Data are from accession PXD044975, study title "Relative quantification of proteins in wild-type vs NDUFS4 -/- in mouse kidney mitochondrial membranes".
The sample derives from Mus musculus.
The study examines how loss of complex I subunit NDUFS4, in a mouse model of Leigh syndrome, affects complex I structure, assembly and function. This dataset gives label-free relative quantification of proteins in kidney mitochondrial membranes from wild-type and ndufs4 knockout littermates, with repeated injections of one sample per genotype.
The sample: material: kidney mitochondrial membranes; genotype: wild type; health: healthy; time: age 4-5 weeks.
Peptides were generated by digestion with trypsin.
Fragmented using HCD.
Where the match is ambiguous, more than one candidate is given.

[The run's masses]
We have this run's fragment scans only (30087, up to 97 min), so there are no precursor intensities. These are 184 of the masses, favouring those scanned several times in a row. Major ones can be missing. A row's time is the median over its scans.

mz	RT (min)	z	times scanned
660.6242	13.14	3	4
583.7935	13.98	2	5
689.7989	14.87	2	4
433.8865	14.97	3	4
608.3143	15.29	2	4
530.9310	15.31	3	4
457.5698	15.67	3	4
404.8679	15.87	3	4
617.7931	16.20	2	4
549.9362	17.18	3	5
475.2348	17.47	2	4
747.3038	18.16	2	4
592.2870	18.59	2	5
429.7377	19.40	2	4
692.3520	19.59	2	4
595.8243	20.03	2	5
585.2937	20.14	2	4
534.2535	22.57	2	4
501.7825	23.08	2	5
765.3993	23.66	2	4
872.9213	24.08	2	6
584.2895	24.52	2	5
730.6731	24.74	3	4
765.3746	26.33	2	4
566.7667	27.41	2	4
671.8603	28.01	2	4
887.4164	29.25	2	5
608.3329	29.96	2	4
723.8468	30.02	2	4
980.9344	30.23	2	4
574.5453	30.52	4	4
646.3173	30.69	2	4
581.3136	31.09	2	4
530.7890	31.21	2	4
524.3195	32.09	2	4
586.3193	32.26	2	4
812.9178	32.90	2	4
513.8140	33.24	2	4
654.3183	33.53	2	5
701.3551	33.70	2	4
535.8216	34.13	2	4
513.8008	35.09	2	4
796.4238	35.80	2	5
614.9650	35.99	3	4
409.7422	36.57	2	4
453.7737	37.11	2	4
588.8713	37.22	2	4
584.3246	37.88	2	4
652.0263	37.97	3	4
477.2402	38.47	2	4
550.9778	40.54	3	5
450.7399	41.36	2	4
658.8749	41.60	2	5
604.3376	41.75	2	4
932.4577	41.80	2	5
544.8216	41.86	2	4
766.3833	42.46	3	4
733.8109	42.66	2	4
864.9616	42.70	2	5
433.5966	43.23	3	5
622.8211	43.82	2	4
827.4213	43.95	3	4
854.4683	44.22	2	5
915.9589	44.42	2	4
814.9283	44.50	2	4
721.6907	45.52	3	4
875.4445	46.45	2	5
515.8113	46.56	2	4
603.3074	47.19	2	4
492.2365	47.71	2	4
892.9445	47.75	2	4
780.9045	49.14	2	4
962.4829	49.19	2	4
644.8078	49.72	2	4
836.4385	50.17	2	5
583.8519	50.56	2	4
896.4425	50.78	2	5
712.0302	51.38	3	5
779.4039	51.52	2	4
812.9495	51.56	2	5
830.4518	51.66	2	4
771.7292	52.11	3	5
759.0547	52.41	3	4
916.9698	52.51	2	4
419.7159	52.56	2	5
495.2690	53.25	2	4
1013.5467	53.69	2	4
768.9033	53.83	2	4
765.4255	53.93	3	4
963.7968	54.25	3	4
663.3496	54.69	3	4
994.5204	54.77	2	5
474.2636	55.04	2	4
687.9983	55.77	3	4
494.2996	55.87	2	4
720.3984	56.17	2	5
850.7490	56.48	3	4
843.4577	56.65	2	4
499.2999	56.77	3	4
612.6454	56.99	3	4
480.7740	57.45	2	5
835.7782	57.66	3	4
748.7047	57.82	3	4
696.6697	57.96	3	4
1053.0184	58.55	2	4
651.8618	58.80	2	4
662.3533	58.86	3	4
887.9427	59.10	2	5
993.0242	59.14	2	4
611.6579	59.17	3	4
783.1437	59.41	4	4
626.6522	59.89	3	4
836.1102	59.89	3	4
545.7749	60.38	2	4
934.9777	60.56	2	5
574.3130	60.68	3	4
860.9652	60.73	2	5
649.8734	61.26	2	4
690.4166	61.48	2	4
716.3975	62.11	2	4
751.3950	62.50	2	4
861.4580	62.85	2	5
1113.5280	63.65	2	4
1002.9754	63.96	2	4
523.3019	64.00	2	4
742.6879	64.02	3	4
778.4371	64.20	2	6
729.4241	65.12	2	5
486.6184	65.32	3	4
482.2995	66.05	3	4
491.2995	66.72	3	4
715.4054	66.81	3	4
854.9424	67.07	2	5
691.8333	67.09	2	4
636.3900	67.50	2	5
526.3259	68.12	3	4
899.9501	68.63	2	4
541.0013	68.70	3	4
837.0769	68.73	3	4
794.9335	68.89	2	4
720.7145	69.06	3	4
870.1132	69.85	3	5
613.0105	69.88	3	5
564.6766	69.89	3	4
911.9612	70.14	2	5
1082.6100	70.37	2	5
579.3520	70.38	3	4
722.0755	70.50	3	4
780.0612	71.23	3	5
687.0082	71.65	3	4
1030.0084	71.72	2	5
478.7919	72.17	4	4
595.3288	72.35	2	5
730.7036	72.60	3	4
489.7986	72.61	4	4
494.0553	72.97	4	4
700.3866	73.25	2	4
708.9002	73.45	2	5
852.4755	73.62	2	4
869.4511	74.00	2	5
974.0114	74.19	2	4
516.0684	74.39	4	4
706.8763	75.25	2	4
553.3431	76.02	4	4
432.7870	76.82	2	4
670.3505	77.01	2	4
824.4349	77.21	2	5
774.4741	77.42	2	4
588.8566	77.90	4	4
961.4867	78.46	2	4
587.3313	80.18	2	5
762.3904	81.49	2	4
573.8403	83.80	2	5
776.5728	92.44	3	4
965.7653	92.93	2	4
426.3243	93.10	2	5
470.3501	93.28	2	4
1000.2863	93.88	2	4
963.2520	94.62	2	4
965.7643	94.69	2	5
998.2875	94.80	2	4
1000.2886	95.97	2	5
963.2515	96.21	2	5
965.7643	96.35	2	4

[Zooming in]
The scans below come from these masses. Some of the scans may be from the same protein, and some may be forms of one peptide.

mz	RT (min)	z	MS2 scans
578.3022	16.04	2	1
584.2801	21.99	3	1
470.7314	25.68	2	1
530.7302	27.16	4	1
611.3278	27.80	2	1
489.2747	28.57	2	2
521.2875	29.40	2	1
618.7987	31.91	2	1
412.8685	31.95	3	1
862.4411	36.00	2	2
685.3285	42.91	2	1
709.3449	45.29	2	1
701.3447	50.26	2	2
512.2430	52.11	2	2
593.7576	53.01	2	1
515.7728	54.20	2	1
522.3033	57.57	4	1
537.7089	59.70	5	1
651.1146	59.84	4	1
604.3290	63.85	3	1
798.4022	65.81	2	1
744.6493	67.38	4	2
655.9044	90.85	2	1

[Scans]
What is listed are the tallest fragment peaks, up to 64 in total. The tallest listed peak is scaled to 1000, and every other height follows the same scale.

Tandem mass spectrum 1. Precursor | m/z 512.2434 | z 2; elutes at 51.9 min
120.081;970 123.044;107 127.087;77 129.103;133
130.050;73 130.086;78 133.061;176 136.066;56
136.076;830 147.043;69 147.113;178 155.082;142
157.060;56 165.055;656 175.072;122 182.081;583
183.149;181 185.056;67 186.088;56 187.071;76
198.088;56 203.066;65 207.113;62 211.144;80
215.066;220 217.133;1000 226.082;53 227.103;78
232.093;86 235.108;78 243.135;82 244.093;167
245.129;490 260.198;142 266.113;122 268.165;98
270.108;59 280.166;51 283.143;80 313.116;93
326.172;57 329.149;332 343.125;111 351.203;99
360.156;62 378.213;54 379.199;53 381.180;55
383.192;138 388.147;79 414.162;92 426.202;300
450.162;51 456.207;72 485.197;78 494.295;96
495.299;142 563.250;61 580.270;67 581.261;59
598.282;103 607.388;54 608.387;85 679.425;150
Peak labels:
ion	m/z
F immonium	120.081
Y immonium	136.076
a2	175.072
y1	182.081
b2-H2O	185.056
b2	203.066
int GPL	268.165
int QGP	283.143
b3-H2O	313.116
y2	329.149
b4	388.147
y3	426.202
b5	485.197
b6-H2O	580.270
b6-NH3	581.261
b6	598.282
Shortlist: {"DSQGPLPFY": "99%"}

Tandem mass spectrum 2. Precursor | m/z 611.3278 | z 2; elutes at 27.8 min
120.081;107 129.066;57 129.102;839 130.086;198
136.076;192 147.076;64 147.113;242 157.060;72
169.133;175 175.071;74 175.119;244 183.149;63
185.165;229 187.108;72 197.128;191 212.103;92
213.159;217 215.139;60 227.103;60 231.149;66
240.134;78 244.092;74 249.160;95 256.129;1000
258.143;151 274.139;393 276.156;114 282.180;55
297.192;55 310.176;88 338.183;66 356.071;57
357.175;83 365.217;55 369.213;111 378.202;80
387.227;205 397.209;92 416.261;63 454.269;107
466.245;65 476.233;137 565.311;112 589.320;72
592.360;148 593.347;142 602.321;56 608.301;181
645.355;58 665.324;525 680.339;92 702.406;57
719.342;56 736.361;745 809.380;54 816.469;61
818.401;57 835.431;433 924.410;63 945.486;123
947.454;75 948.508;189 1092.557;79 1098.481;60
Peak labels:
ion	m/z
int AG	129.066
y1-H2O	129.102
y1-NH3	130.086
Y immonium	136.076
a2	147.076
y1	147.113
b2-H2O	157.060
b2	175.071
int VL-CO	185.165
int SV	187.108
int PN	212.103
int VL	213.159
b3-H2O	256.129
b3	274.139
y2	310.176
b4-H2O	369.213
b4	387.227
y3	397.209
y9-NH3++	466.245
p-H2O++	602.321
y5	608.301
y6	665.324
y7	736.361
y8-NH3	818.401
y8	835.431
y9	948.508
Shortlist: {"SSVLVAGPNSYK": "99%"}

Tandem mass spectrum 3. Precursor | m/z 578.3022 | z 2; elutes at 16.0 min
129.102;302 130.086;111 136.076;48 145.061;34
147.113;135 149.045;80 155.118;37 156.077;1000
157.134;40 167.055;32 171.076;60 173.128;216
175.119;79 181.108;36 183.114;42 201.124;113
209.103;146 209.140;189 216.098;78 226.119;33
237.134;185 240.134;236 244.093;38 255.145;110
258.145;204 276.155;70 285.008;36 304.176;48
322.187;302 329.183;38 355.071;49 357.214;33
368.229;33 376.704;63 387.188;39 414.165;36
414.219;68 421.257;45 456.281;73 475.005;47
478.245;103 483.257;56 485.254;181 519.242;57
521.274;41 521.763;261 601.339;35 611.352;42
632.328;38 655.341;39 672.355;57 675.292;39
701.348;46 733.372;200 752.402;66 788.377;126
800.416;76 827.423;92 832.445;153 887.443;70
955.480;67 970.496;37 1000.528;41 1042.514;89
Peak labels:
ion	m/z
int SG	145.061
y1	156.077
a2	173.128
b2-H2O	183.114
b2	201.124
int SGA	216.098
y2-H2O	237.134
b3-H2O	240.134
y2	255.145
b3	258.145
b4	329.183
int KDI	357.214
y3	368.229
y7++	414.219
int KDIV	456.281
y9++	478.245
y4	483.257
y10++	521.763
y5	611.352
b7-H2O	655.341
b8	788.377
y7	827.423
y9	955.480
b10	1000.528
y10	1042.514
Shortlist: {"ISGASEKDIVH": "99%"}

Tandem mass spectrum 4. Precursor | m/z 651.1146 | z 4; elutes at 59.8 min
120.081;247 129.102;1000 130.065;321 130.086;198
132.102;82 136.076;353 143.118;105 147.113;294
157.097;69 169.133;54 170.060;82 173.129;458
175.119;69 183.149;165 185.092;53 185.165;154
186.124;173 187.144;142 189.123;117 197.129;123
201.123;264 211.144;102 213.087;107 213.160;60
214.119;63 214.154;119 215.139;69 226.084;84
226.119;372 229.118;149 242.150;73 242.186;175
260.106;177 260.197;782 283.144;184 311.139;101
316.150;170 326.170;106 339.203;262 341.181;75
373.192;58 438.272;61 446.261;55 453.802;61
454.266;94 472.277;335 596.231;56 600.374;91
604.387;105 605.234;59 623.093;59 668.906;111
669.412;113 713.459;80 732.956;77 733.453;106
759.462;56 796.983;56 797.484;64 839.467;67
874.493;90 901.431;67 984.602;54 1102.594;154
Peak labels:
ion	m/z
y1-H2O	129.102
y1-NH3	130.086
y1	147.113
a2	183.149
b2	211.144
y2-H2O	242.186
y2	260.197
int PDL	326.170
b3	339.203
int KPD	341.181
int PQLV	438.272
y4-H2O	454.266
y4	472.277
y5	600.374
y6	713.459
y15++	839.467
y9	984.602
Shortlist: {"LPQLVEMIADHQIETGLLKPDLK": "90%"}

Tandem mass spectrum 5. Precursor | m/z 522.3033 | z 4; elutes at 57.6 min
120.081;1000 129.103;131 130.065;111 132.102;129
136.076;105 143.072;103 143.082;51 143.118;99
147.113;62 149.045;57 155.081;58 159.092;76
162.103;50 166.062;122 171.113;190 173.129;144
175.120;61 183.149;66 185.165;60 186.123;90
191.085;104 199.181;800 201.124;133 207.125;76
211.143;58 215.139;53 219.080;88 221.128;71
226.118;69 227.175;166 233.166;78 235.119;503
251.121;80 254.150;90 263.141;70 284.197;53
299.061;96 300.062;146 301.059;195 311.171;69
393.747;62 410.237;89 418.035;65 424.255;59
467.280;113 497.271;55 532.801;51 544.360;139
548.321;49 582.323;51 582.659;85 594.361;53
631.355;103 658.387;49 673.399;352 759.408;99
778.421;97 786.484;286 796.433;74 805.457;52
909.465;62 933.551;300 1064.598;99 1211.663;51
Peak labels:
ion	m/z
F immonium	120.081
y1-H2O	129.103
y1	147.113
int TV-CO	173.129
int IP-CO	183.149
a2	199.181
int TV	201.124
int PH-CO	207.125
int IP	211.143
int LT	215.139
b2	227.175
int PH	235.119
y6++	393.747
y7++	467.280
y8++	532.801
y4	544.360
int PHTVL	548.321
y5	673.399
y6	786.484
y7	933.551
y8	1064.598
y9	1211.663
Shortlist: {"LIPHTVLTFMFLEQLRK": "99%"}

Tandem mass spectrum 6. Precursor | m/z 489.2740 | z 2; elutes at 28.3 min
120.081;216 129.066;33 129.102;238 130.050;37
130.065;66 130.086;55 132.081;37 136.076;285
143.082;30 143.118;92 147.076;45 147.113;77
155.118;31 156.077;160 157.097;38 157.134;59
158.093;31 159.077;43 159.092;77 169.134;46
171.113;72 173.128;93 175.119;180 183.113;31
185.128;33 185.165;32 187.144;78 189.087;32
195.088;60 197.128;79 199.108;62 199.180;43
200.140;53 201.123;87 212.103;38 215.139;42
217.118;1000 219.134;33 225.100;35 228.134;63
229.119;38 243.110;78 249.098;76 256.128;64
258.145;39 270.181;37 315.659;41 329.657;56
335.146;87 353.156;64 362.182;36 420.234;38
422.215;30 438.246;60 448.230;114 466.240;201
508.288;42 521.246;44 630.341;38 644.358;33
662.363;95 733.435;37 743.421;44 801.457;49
Peak labels:
ion	m/z
b2	195.088
y2-H2O	199.108
y2	217.118
b4-H2O	335.146
b4	353.156
a5	438.246
b5-H2O	448.230
b5	466.240
b7	662.363
b8-H2O	743.421
Shortlist: {"HGGTIPVVPT": "99%"}

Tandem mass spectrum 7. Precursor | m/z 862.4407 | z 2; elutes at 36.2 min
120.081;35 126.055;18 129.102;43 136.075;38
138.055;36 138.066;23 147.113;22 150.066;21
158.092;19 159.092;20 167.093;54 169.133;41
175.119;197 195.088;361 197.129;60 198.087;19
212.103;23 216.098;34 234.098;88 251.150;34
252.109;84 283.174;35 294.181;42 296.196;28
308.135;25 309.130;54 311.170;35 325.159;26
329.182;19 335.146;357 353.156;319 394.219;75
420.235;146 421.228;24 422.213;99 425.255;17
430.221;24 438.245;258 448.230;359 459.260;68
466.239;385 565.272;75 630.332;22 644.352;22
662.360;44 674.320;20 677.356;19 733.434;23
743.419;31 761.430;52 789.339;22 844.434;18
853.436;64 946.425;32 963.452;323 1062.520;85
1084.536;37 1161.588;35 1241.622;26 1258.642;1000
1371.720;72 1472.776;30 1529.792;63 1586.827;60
Compared with scan 6, the neutral mass is about 746.33 Da heavier. The peaks in common include that scan's b2, b4, b5 and b7. Moved by the same mass: scan 6's y2 to 963.452 (y8 here).
Peak labels:
ion	m/z
F immonium	120.081
y1-NH3	158.092
a2	167.093
int PV-CO	169.133
y1	175.119
b2	195.088
int PV	197.129
int GGT-H2O	198.087
int GGT	216.098
b3-H2O	234.098
b3	252.109
int PVV	296.196
a4	325.159
int GGTI	329.182
b4-H2O	335.146
b4	353.156
a5	438.245
b5-H2O	448.230
b5	466.239
y4	565.272
b7-H2O	644.352
b7	662.360
y12-H2O++	677.356
a8	733.434
b8-H2O	743.419
b8	761.430
p-H2O++	853.436
y8-NH3	946.425
y8	963.452
y9	1062.520
y10	1161.588
y11-NH3	1241.622
y11	1258.642
y12	1371.720
y13	1472.776
y14	1529.792
y15	1586.827
Shortlist: {"HGGTIPVVPTAEFQDR": "99%"}

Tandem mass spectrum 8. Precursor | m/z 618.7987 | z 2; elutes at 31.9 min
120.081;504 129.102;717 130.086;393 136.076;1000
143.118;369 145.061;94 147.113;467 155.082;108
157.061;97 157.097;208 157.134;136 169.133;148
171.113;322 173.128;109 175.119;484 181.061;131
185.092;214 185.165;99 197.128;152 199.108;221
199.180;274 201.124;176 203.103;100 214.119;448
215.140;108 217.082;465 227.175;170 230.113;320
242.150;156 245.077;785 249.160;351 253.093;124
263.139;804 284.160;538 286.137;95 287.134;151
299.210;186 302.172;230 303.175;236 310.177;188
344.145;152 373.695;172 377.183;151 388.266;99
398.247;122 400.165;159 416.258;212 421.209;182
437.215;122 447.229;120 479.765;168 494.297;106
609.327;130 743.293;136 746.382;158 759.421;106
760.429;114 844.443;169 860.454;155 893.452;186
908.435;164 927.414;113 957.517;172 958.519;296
Peak labels:
ion	m/z
F immonium	120.081
y1-H2O	129.102
y1-NH3	130.086
Y immonium	136.076
y1	147.113
a2	217.082
b2	245.077
y2	310.177
b3	344.145
y6++	373.695
int FHD	400.165
int HDIA	437.215
y7++	447.229
y4	494.297
y5	609.327
b6	743.293
y6	746.382
y7	893.452
b8	927.414
Shortlist: {"DEVFHDIAYK": "99%"}

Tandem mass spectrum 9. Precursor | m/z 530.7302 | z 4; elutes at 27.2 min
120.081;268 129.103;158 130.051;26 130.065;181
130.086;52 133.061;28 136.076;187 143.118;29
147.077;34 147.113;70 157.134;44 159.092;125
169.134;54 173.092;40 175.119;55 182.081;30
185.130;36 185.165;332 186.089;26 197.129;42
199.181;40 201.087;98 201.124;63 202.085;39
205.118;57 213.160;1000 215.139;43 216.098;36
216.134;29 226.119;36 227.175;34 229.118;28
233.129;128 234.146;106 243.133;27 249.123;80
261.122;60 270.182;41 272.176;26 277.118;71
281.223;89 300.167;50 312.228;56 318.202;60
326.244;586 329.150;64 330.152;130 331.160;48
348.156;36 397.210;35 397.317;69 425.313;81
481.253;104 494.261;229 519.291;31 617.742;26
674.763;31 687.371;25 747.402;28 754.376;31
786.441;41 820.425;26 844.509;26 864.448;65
Peak labels:
ion	m/z
y1-H2O	129.103
y1-NH3	130.086
Y immonium	136.076
y1	147.113
W immonium	159.092
y2-H2O	216.134
y2	234.146
y3	397.210
y4	494.261
b10-H2O++	617.742
b11-H2O++	674.763
y6	754.376
Shortlist: {"EEEHHESTWSNPYPYSK": "90%"}

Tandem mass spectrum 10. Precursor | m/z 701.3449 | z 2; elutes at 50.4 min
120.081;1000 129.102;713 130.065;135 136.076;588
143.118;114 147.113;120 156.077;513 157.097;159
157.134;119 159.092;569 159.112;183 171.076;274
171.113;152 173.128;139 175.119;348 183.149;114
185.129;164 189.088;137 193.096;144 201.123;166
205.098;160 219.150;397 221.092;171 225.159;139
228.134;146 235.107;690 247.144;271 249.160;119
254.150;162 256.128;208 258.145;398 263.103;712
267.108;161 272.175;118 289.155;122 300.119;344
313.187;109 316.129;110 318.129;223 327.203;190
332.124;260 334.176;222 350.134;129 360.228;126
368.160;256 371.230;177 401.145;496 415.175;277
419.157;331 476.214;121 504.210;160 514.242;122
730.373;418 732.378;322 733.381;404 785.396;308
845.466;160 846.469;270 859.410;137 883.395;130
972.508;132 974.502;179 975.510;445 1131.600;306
Peak labels:
ion	m/z
y1	156.077
W immonium	159.092
b2-H2O	171.076
b2	189.088
y2-NH3	267.108
b3-H2O	300.119
b3	318.129
y3	415.175
a4	476.214
b4	504.210
y4	514.242
y7	785.396
Shortlist: {"TSEWIGTLVMQH": "99%"}

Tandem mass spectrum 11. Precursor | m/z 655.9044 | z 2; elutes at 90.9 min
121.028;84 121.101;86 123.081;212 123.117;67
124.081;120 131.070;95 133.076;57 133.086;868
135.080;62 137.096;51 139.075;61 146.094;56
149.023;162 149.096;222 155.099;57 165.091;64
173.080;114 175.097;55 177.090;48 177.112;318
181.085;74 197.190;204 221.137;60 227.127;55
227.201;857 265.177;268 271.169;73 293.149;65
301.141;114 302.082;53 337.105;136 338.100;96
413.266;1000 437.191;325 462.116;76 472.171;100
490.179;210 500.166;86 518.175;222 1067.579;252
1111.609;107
Peak labels: no assignments
Shortlist: no peptide assigned

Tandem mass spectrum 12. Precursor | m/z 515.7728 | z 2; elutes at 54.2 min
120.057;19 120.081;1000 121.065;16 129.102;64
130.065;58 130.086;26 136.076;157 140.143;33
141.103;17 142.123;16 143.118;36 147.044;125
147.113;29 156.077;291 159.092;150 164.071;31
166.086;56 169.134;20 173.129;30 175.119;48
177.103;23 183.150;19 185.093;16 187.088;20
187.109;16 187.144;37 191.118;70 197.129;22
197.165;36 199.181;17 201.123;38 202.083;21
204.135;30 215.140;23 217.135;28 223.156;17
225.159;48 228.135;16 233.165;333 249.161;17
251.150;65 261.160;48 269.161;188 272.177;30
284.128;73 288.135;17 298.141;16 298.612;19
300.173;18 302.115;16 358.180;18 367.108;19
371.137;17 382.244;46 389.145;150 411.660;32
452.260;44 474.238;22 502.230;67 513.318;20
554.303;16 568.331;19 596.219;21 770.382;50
Peak labels:
ion	m/z
F immonium	120.081
y1	156.077
W immonium	159.092
int LS-CO	173.129
int LS	201.123
a2	233.165
y2-H2O	251.150
b2	261.160
y2	269.161
int WI-CO	272.177
int WI	300.173
int DW	302.115
int SDW-H2O	371.137
y3	382.244
int SDW	389.145
int LSDW	502.230
y6	770.382
Shortlist: {"FLSDWILH": "98%"}

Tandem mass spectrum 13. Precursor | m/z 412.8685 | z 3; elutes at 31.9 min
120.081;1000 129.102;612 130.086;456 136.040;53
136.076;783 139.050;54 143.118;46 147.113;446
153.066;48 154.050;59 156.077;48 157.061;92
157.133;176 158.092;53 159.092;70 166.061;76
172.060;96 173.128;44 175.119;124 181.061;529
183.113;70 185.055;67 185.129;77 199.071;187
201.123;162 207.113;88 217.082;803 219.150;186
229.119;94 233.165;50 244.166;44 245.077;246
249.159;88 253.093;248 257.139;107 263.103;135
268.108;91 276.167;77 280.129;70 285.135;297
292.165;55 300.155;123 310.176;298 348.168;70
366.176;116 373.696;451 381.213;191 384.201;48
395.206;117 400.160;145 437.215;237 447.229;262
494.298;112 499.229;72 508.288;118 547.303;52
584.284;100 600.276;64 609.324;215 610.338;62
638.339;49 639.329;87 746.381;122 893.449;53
The same neutral mass as scan 8, in a different charge state and at about the same time. Recurring here: that scan's y1, y2, y4, y5, y6, y6++, y7 and y7++.
Peak labels:
ion	m/z
F immonium	120.081
y1-H2O	129.102
y1-NH3	130.086
Y immonium	136.076
y1	147.113
int IA-CO	157.133
int IA	185.129
int EV-CO	201.123
a2	217.082
int EV	229.119
b2	245.077
int HD	253.093
int FH-CO	257.139
int FH	285.135
y2-H2O	292.165
int DIA	300.155
y2	310.176
int HDI	366.176
y6++	373.696
y3	381.213
int VFH	384.201
int FHD	400.160
int HDIA	437.215
y7++	447.229
y4	494.298
int VFHD	499.229
y5	609.324
y6	746.381
y7	893.449
Shortlist: {"DEVFHDIAYK": "99%"}

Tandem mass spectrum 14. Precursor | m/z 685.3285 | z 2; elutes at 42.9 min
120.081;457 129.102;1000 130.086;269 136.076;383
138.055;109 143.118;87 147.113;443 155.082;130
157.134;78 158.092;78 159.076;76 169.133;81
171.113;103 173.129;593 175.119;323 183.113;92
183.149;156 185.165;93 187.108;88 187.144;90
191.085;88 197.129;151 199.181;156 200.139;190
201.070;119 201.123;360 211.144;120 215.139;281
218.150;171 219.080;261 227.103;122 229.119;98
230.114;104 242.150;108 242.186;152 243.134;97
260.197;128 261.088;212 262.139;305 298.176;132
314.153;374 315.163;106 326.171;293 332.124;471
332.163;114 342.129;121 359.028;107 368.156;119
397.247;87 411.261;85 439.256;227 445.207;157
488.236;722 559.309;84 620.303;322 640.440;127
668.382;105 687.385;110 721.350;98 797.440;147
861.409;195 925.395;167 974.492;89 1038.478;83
Peak labels:
ion	m/z
F immonium	120.081
y1-H2O	129.102
y1-NH3	130.086
y1	147.113
a2	191.085
b2-H2O	201.070
b2	219.080
y2	262.139
b3-H2O	314.153
b3	332.163
y6	620.303
y7	721.350
y9-CH4SO	861.409
y10-CH4SO	974.492
Shortlist: {"MSILGM(ox)TPGFGDK": "99%"}

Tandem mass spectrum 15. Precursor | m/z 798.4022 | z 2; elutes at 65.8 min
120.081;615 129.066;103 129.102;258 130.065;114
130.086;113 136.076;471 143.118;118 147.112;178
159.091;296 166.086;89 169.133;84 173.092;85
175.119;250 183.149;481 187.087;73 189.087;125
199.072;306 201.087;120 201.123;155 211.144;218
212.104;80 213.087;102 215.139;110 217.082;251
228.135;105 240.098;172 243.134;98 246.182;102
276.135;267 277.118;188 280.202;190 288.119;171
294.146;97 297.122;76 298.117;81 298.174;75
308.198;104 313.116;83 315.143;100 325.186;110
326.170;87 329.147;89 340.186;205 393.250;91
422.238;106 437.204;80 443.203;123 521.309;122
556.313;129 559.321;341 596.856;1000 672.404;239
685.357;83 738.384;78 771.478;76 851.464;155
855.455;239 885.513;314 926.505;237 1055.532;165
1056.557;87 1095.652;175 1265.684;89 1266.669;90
Peak labels:
ion	m/z
F immonium	120.081
y1-H2O	129.102
y1-NH3	130.086
Y immonium	136.076
y1	147.112
a2	189.087
b2-H2O	199.072
b2	217.082
y2	246.182
b3-H2O	313.116
int NPL	325.186
int PLE	340.186
y3	393.250
y4	556.313
y5	685.357
y7	855.455
y8	926.505
y9	1055.532
y11	1265.684
Shortlist: {"DTNPLEAGLEYFVK": "99%"}

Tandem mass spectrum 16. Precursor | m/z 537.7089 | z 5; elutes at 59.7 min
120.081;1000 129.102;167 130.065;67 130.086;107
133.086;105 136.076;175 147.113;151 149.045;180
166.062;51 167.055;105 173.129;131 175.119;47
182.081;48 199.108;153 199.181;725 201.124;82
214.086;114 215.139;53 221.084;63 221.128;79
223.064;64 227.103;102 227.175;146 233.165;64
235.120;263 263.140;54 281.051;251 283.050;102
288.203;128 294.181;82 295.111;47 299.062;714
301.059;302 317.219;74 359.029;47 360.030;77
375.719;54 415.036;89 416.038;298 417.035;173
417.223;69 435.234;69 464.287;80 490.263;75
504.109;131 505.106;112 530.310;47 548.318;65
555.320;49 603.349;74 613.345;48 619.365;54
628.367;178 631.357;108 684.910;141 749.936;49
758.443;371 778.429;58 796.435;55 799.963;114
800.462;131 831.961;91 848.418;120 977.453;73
Against scan 5, this peptide measures about 598.32 Da heavier. Shared peaks include scan 5's b2 and y1. Shifted by that mass, divided by the ion's charge: that scan's y8++ to 831.961 (y13++ here).
Peak labels:
ion	m/z
F immonium	120.081
y1-H2O	129.102
y1-NH3	130.086
y1	147.113
a2	199.181
b2	227.175
y3	317.219
int PHTV	435.234
y4	464.287
int PHTVL	548.318
y10-H2O++	619.365
y10++	628.367
y11++	684.910
y12-NH3++	749.936
y12++	758.443
y13-CH4SO++	799.963
y13-CH4SO++ iso1	800.462
y13++	831.961
Shortlist: {"LIPHTVLTFM(ox)FLEQLRKHFGIK": "90%"}

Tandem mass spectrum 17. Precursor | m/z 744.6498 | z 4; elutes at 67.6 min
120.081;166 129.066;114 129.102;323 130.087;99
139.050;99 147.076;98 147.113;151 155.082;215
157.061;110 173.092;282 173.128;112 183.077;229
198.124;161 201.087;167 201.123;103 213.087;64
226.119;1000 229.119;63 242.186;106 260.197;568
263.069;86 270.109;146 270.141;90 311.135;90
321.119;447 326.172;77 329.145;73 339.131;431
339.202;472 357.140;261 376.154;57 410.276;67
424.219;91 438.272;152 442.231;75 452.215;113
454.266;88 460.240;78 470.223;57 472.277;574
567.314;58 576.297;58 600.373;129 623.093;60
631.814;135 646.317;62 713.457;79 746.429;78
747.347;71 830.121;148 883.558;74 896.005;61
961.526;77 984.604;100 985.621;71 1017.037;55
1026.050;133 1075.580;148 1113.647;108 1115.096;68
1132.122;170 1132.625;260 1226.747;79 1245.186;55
Against scan 4, the neutral mass is about 374.14 Da heavier. The peaks in common include that scan's y1, y2, y4, y5, y6 and y9.
Peak labels:
ion	m/z
y1-H2O	129.102
y1-NH3	130.087
y1	147.113
a2	173.092
int SL-CO	173.128
b2-H2O	183.077
int PQ-CO	198.124
b2	201.087
int SL	201.123
int PD	213.087
int PQ	226.119
int VE	229.119
y2-H2O	242.186
y2	260.197
b3-H2O	270.109
int PDL	326.172
int LPQ	339.202
b4-H2O	357.140
int PQLV	438.272
y4-H2O	454.266
b5-H2O	470.223
y4	472.277
int PQLVE	567.314
y5	600.373
y6	713.457
y13++	746.429
y22+++	830.121
y8	883.558
y16++	896.005
y17++	961.526
y9	984.604
y18-H2O++	1017.037
y18++	1026.050
y19++	1075.580
y10	1113.647
y20++	1132.122
y20++ iso1	1132.625
Shortlist: {"EASSLPQLVEMIADHQIETGLLKPDLK": "99%"}

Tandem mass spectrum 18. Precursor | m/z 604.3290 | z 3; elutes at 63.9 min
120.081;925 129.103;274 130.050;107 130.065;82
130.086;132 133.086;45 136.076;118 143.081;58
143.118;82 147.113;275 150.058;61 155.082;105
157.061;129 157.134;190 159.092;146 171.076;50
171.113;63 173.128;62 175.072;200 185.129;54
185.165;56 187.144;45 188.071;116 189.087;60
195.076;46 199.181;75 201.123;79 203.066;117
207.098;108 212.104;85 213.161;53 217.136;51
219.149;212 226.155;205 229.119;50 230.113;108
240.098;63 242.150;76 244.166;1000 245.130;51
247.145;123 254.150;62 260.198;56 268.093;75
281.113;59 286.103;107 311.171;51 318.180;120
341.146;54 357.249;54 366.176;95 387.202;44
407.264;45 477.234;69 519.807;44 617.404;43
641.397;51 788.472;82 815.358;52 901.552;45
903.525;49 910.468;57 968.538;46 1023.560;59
Peak labels:
ion	m/z
F immonium	120.081
y1-H2O	129.103
y1-NH3	130.086
y1	147.113
int ST-H2O	171.076
a2	175.072
int VI-CO	185.165
int ST	189.087
int LD-CO	201.123
b2	203.066
int TQ-H2O	212.104
int VI	213.161
y2-H2O	226.155
int LD	229.119
int TQ	230.113
int QL	242.150
y2	244.166
b3-H2O	286.103
y3	357.249
int LDH	366.176
y9++	519.807
y6	641.397
y7	788.472
y8	901.552
Shortlist: {"DSTQLLDHLFANVIPK": "99%"}

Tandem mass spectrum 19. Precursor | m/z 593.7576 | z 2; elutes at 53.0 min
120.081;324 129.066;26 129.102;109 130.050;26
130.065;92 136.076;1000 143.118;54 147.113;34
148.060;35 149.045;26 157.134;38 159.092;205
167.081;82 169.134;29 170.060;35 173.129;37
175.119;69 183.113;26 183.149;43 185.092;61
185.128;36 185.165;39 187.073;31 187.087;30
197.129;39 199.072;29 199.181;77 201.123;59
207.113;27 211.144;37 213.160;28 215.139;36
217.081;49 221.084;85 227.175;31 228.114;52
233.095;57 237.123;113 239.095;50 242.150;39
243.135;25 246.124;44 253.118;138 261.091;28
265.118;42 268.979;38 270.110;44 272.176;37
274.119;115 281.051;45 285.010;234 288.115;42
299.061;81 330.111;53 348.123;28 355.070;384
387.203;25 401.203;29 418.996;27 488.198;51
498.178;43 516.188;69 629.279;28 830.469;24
Peak labels:
ion	m/z
Y immonium	136.076
W immonium	159.092
a2	233.095
y2	253.118
b2	261.091
b3-H2O	330.111
b3	348.123
int SWI	387.203
int IADT	401.203
b4-H2O	516.188
b5-H2O	629.279
Shortlist: {"EMSWIADTYA": "25%"}

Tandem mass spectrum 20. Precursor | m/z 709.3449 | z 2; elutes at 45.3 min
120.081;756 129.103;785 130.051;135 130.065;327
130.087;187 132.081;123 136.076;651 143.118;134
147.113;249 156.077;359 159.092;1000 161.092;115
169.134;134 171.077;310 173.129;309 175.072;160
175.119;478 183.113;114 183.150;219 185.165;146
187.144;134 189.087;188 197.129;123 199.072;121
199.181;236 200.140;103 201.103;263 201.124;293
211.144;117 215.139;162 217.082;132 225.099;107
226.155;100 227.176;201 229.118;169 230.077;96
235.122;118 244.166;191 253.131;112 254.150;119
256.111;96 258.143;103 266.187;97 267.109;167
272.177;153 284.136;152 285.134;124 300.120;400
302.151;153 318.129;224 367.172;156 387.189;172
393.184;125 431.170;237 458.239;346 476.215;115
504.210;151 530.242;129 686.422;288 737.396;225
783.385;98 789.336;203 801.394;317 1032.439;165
Relative to scan 10, this peptide measures about 16.00 Da heavier. Recurring here: that scan's b2, b3, b4 and y1. Shifted by that mass: that scan's y3 to 431.170, y4 to 530.242, y7 to 801.394.
Peak labels:
ion	m/z
y1	156.077
W immonium	159.092
a2	161.092
b2-H2O	171.077
b2	189.087
y2-NH3	267.109
y2	284.136
b3-H2O	300.120
b3	318.129
y3-CH4SO	367.172
y3	431.170
int WIGT	458.239
a4	476.215
b4	504.210
y4	530.242
y7-CH4SO	737.396
y7-H2O	783.385
y7	801.394
Shortlist: {"TSEWIGTLVM(ox)QH": "99%"}

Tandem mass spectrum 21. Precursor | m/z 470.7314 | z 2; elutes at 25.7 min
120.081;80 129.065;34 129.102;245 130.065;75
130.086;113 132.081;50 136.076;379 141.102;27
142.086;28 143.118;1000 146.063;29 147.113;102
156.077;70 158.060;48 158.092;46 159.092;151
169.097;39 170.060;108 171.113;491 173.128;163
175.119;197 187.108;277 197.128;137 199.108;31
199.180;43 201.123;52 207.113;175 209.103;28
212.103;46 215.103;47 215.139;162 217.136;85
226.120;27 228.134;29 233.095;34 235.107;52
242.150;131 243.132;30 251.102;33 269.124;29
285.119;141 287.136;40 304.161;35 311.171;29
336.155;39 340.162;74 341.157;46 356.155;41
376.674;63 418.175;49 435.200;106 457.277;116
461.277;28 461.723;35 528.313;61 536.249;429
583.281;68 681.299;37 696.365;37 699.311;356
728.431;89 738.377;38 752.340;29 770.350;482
Peak labels:
ion	m/z
Y immonium	136.076
a2	143.118
y1-NH3	158.092
b2	171.113
y1	175.119
int AY-CO	207.113
int TM	233.095
int AY	235.107
b3	242.150
y2-NH3	287.136
y2	304.161
int AYT	336.155
y5-H2O++	341.157
y6-H2O++	376.674
y3-NH3	418.175
y3	435.200
p-H2O++	461.723
y4	536.249
y5-H2O	681.299
y5	699.311
y6-H2O	752.340
y6	770.350
Shortlist: {"GLAYTMER": "99%"}

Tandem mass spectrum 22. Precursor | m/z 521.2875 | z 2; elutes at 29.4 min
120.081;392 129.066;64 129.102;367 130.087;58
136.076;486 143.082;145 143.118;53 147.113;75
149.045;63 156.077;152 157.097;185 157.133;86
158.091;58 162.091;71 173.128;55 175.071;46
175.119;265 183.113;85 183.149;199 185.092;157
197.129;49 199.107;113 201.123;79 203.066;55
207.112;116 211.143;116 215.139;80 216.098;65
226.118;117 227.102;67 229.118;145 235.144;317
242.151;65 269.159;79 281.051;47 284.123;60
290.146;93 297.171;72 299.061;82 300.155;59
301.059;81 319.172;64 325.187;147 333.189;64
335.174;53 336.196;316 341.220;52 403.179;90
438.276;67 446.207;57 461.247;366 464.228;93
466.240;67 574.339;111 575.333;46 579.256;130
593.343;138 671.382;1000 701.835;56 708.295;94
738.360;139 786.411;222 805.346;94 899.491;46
Peak labels:
ion	m/z
b2	143.082
y1-NH3	158.091
y1	175.119
int LGA	242.151
int AID	300.155
y3	333.189
y7++	336.196
y5	461.247
y7	671.382
y8	786.411
y9	899.491
Shortlist: {"AAIDPLGAASR": "99%"}

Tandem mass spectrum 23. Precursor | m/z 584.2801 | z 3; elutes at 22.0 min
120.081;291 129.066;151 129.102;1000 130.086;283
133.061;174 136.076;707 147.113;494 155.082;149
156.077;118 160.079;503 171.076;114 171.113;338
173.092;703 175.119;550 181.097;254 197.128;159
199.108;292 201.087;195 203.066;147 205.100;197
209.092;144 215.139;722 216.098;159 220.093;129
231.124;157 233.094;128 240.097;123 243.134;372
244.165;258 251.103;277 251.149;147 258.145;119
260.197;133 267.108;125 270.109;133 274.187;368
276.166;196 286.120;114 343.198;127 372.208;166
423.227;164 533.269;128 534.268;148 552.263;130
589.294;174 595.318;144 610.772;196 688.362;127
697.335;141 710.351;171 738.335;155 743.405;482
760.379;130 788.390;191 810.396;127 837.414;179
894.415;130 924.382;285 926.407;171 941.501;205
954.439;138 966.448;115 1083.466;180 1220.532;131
Peak labels:
ion	m/z
Y immonium	136.076
y1	175.119
a2	205.100
b2	233.094
y2	274.187
b3-H2O	286.120
y4	534.268
y9++	610.772
y5	697.335
y13++	810.396
y7	954.439
y8	1083.466
y9	1220.532
Shortlist: {"MTAVKHEQEYMEVR": "99%"}

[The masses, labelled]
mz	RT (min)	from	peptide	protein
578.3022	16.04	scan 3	ISGASEKDIVH	Glud1
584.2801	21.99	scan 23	MTAVKHEQEYMEVR	Tmed2
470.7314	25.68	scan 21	GLAYTMER	Glud1
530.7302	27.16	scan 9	EEEHHESTWSNPYPYSK	Hsd3b4
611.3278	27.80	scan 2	SSVLVAGPNSYK	Hsd3b4 (or a close relative)
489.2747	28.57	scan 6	HGGTIPVVPT	Glud1
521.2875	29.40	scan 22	AAIDPLGAASR	Hsd3b4 (or a close relative)
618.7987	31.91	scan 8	DEVFHDIAYK	Slc4a4
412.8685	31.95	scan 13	DEVFHDIAYK	Slc4a4
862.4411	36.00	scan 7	HGGTIPVVPTAEFQDR	Glud1
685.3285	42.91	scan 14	MSILGM(ox)TPGFGDK	Glud1
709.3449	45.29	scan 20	TSEWIGTLVM(ox)QH	Hsd3b4
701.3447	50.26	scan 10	TSEWIGTLVMQH	Hsd3b4
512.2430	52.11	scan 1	DSQGPLPFY	Slc25a10
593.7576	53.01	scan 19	EMSWIADTYA (only a guess)	Glud1, if the peptide is right
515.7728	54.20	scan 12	FLSDWILH	Dmgdh
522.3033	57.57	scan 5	LIPHTVLTFMFLEQLRK	Slc25a10
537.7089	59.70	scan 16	LIPHTVLTFM(ox)FLEQLRKHFGIK	Slc25a10
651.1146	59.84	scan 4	LPQLVEMIADHQIETGLLKPDLK	Slc4a4
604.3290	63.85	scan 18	DSTQLLDHLFANVIPK	Dmgdh
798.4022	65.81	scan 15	DTNPLEAGLEYFVK	Dmgdh
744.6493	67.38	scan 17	EASSLPQLVEMIADHQIETGLLKPDLK	Slc4a4
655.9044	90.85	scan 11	unknown	-

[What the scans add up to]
- Scans 1, 5 and 16: 3 peptides of Mitochondrial dicarboxylate carrier (Slc25a10, Q9QZD8). These scans cover residues 91-99 and 262-283 of its 287 residues.
- Scans 2, 9, 10, 20 and 22: 4 peptides of NADPH-dependent 3-keto-steroid reductase Hsd3b4 (Hsd3b4, Q61767). These scans cover residues 84-94, 124-135, 143-159 and 353-364 of its 373 residues. 2 of the peptides could also come from a close relative.
- Scans 3, 6, 7, 14 and 21: 5 peptides of Glutamate dehydrogenase 1, mitochondrial (Glud1, P26443). These scans cover residues 290-302, 481-507 and 509-516 of its 558 residues. Scan 19 may belong here too.
- Scans 4, 8, 13 and 17: 3 peptides of Electrogenic sodium bicarbonate cotransporter 1 (Slc4a4, O88343). These scans cover residues 175-201 and 350-359 of its 1079 residues.
- Scans 12, 15 and 18: 3 peptides of Dimethylglycine dehydrogenase, mitochondrial (Dmgdh, Q9DBT9). These scans cover residues 403-410, 539-554 and 727-740 of its 869 residues.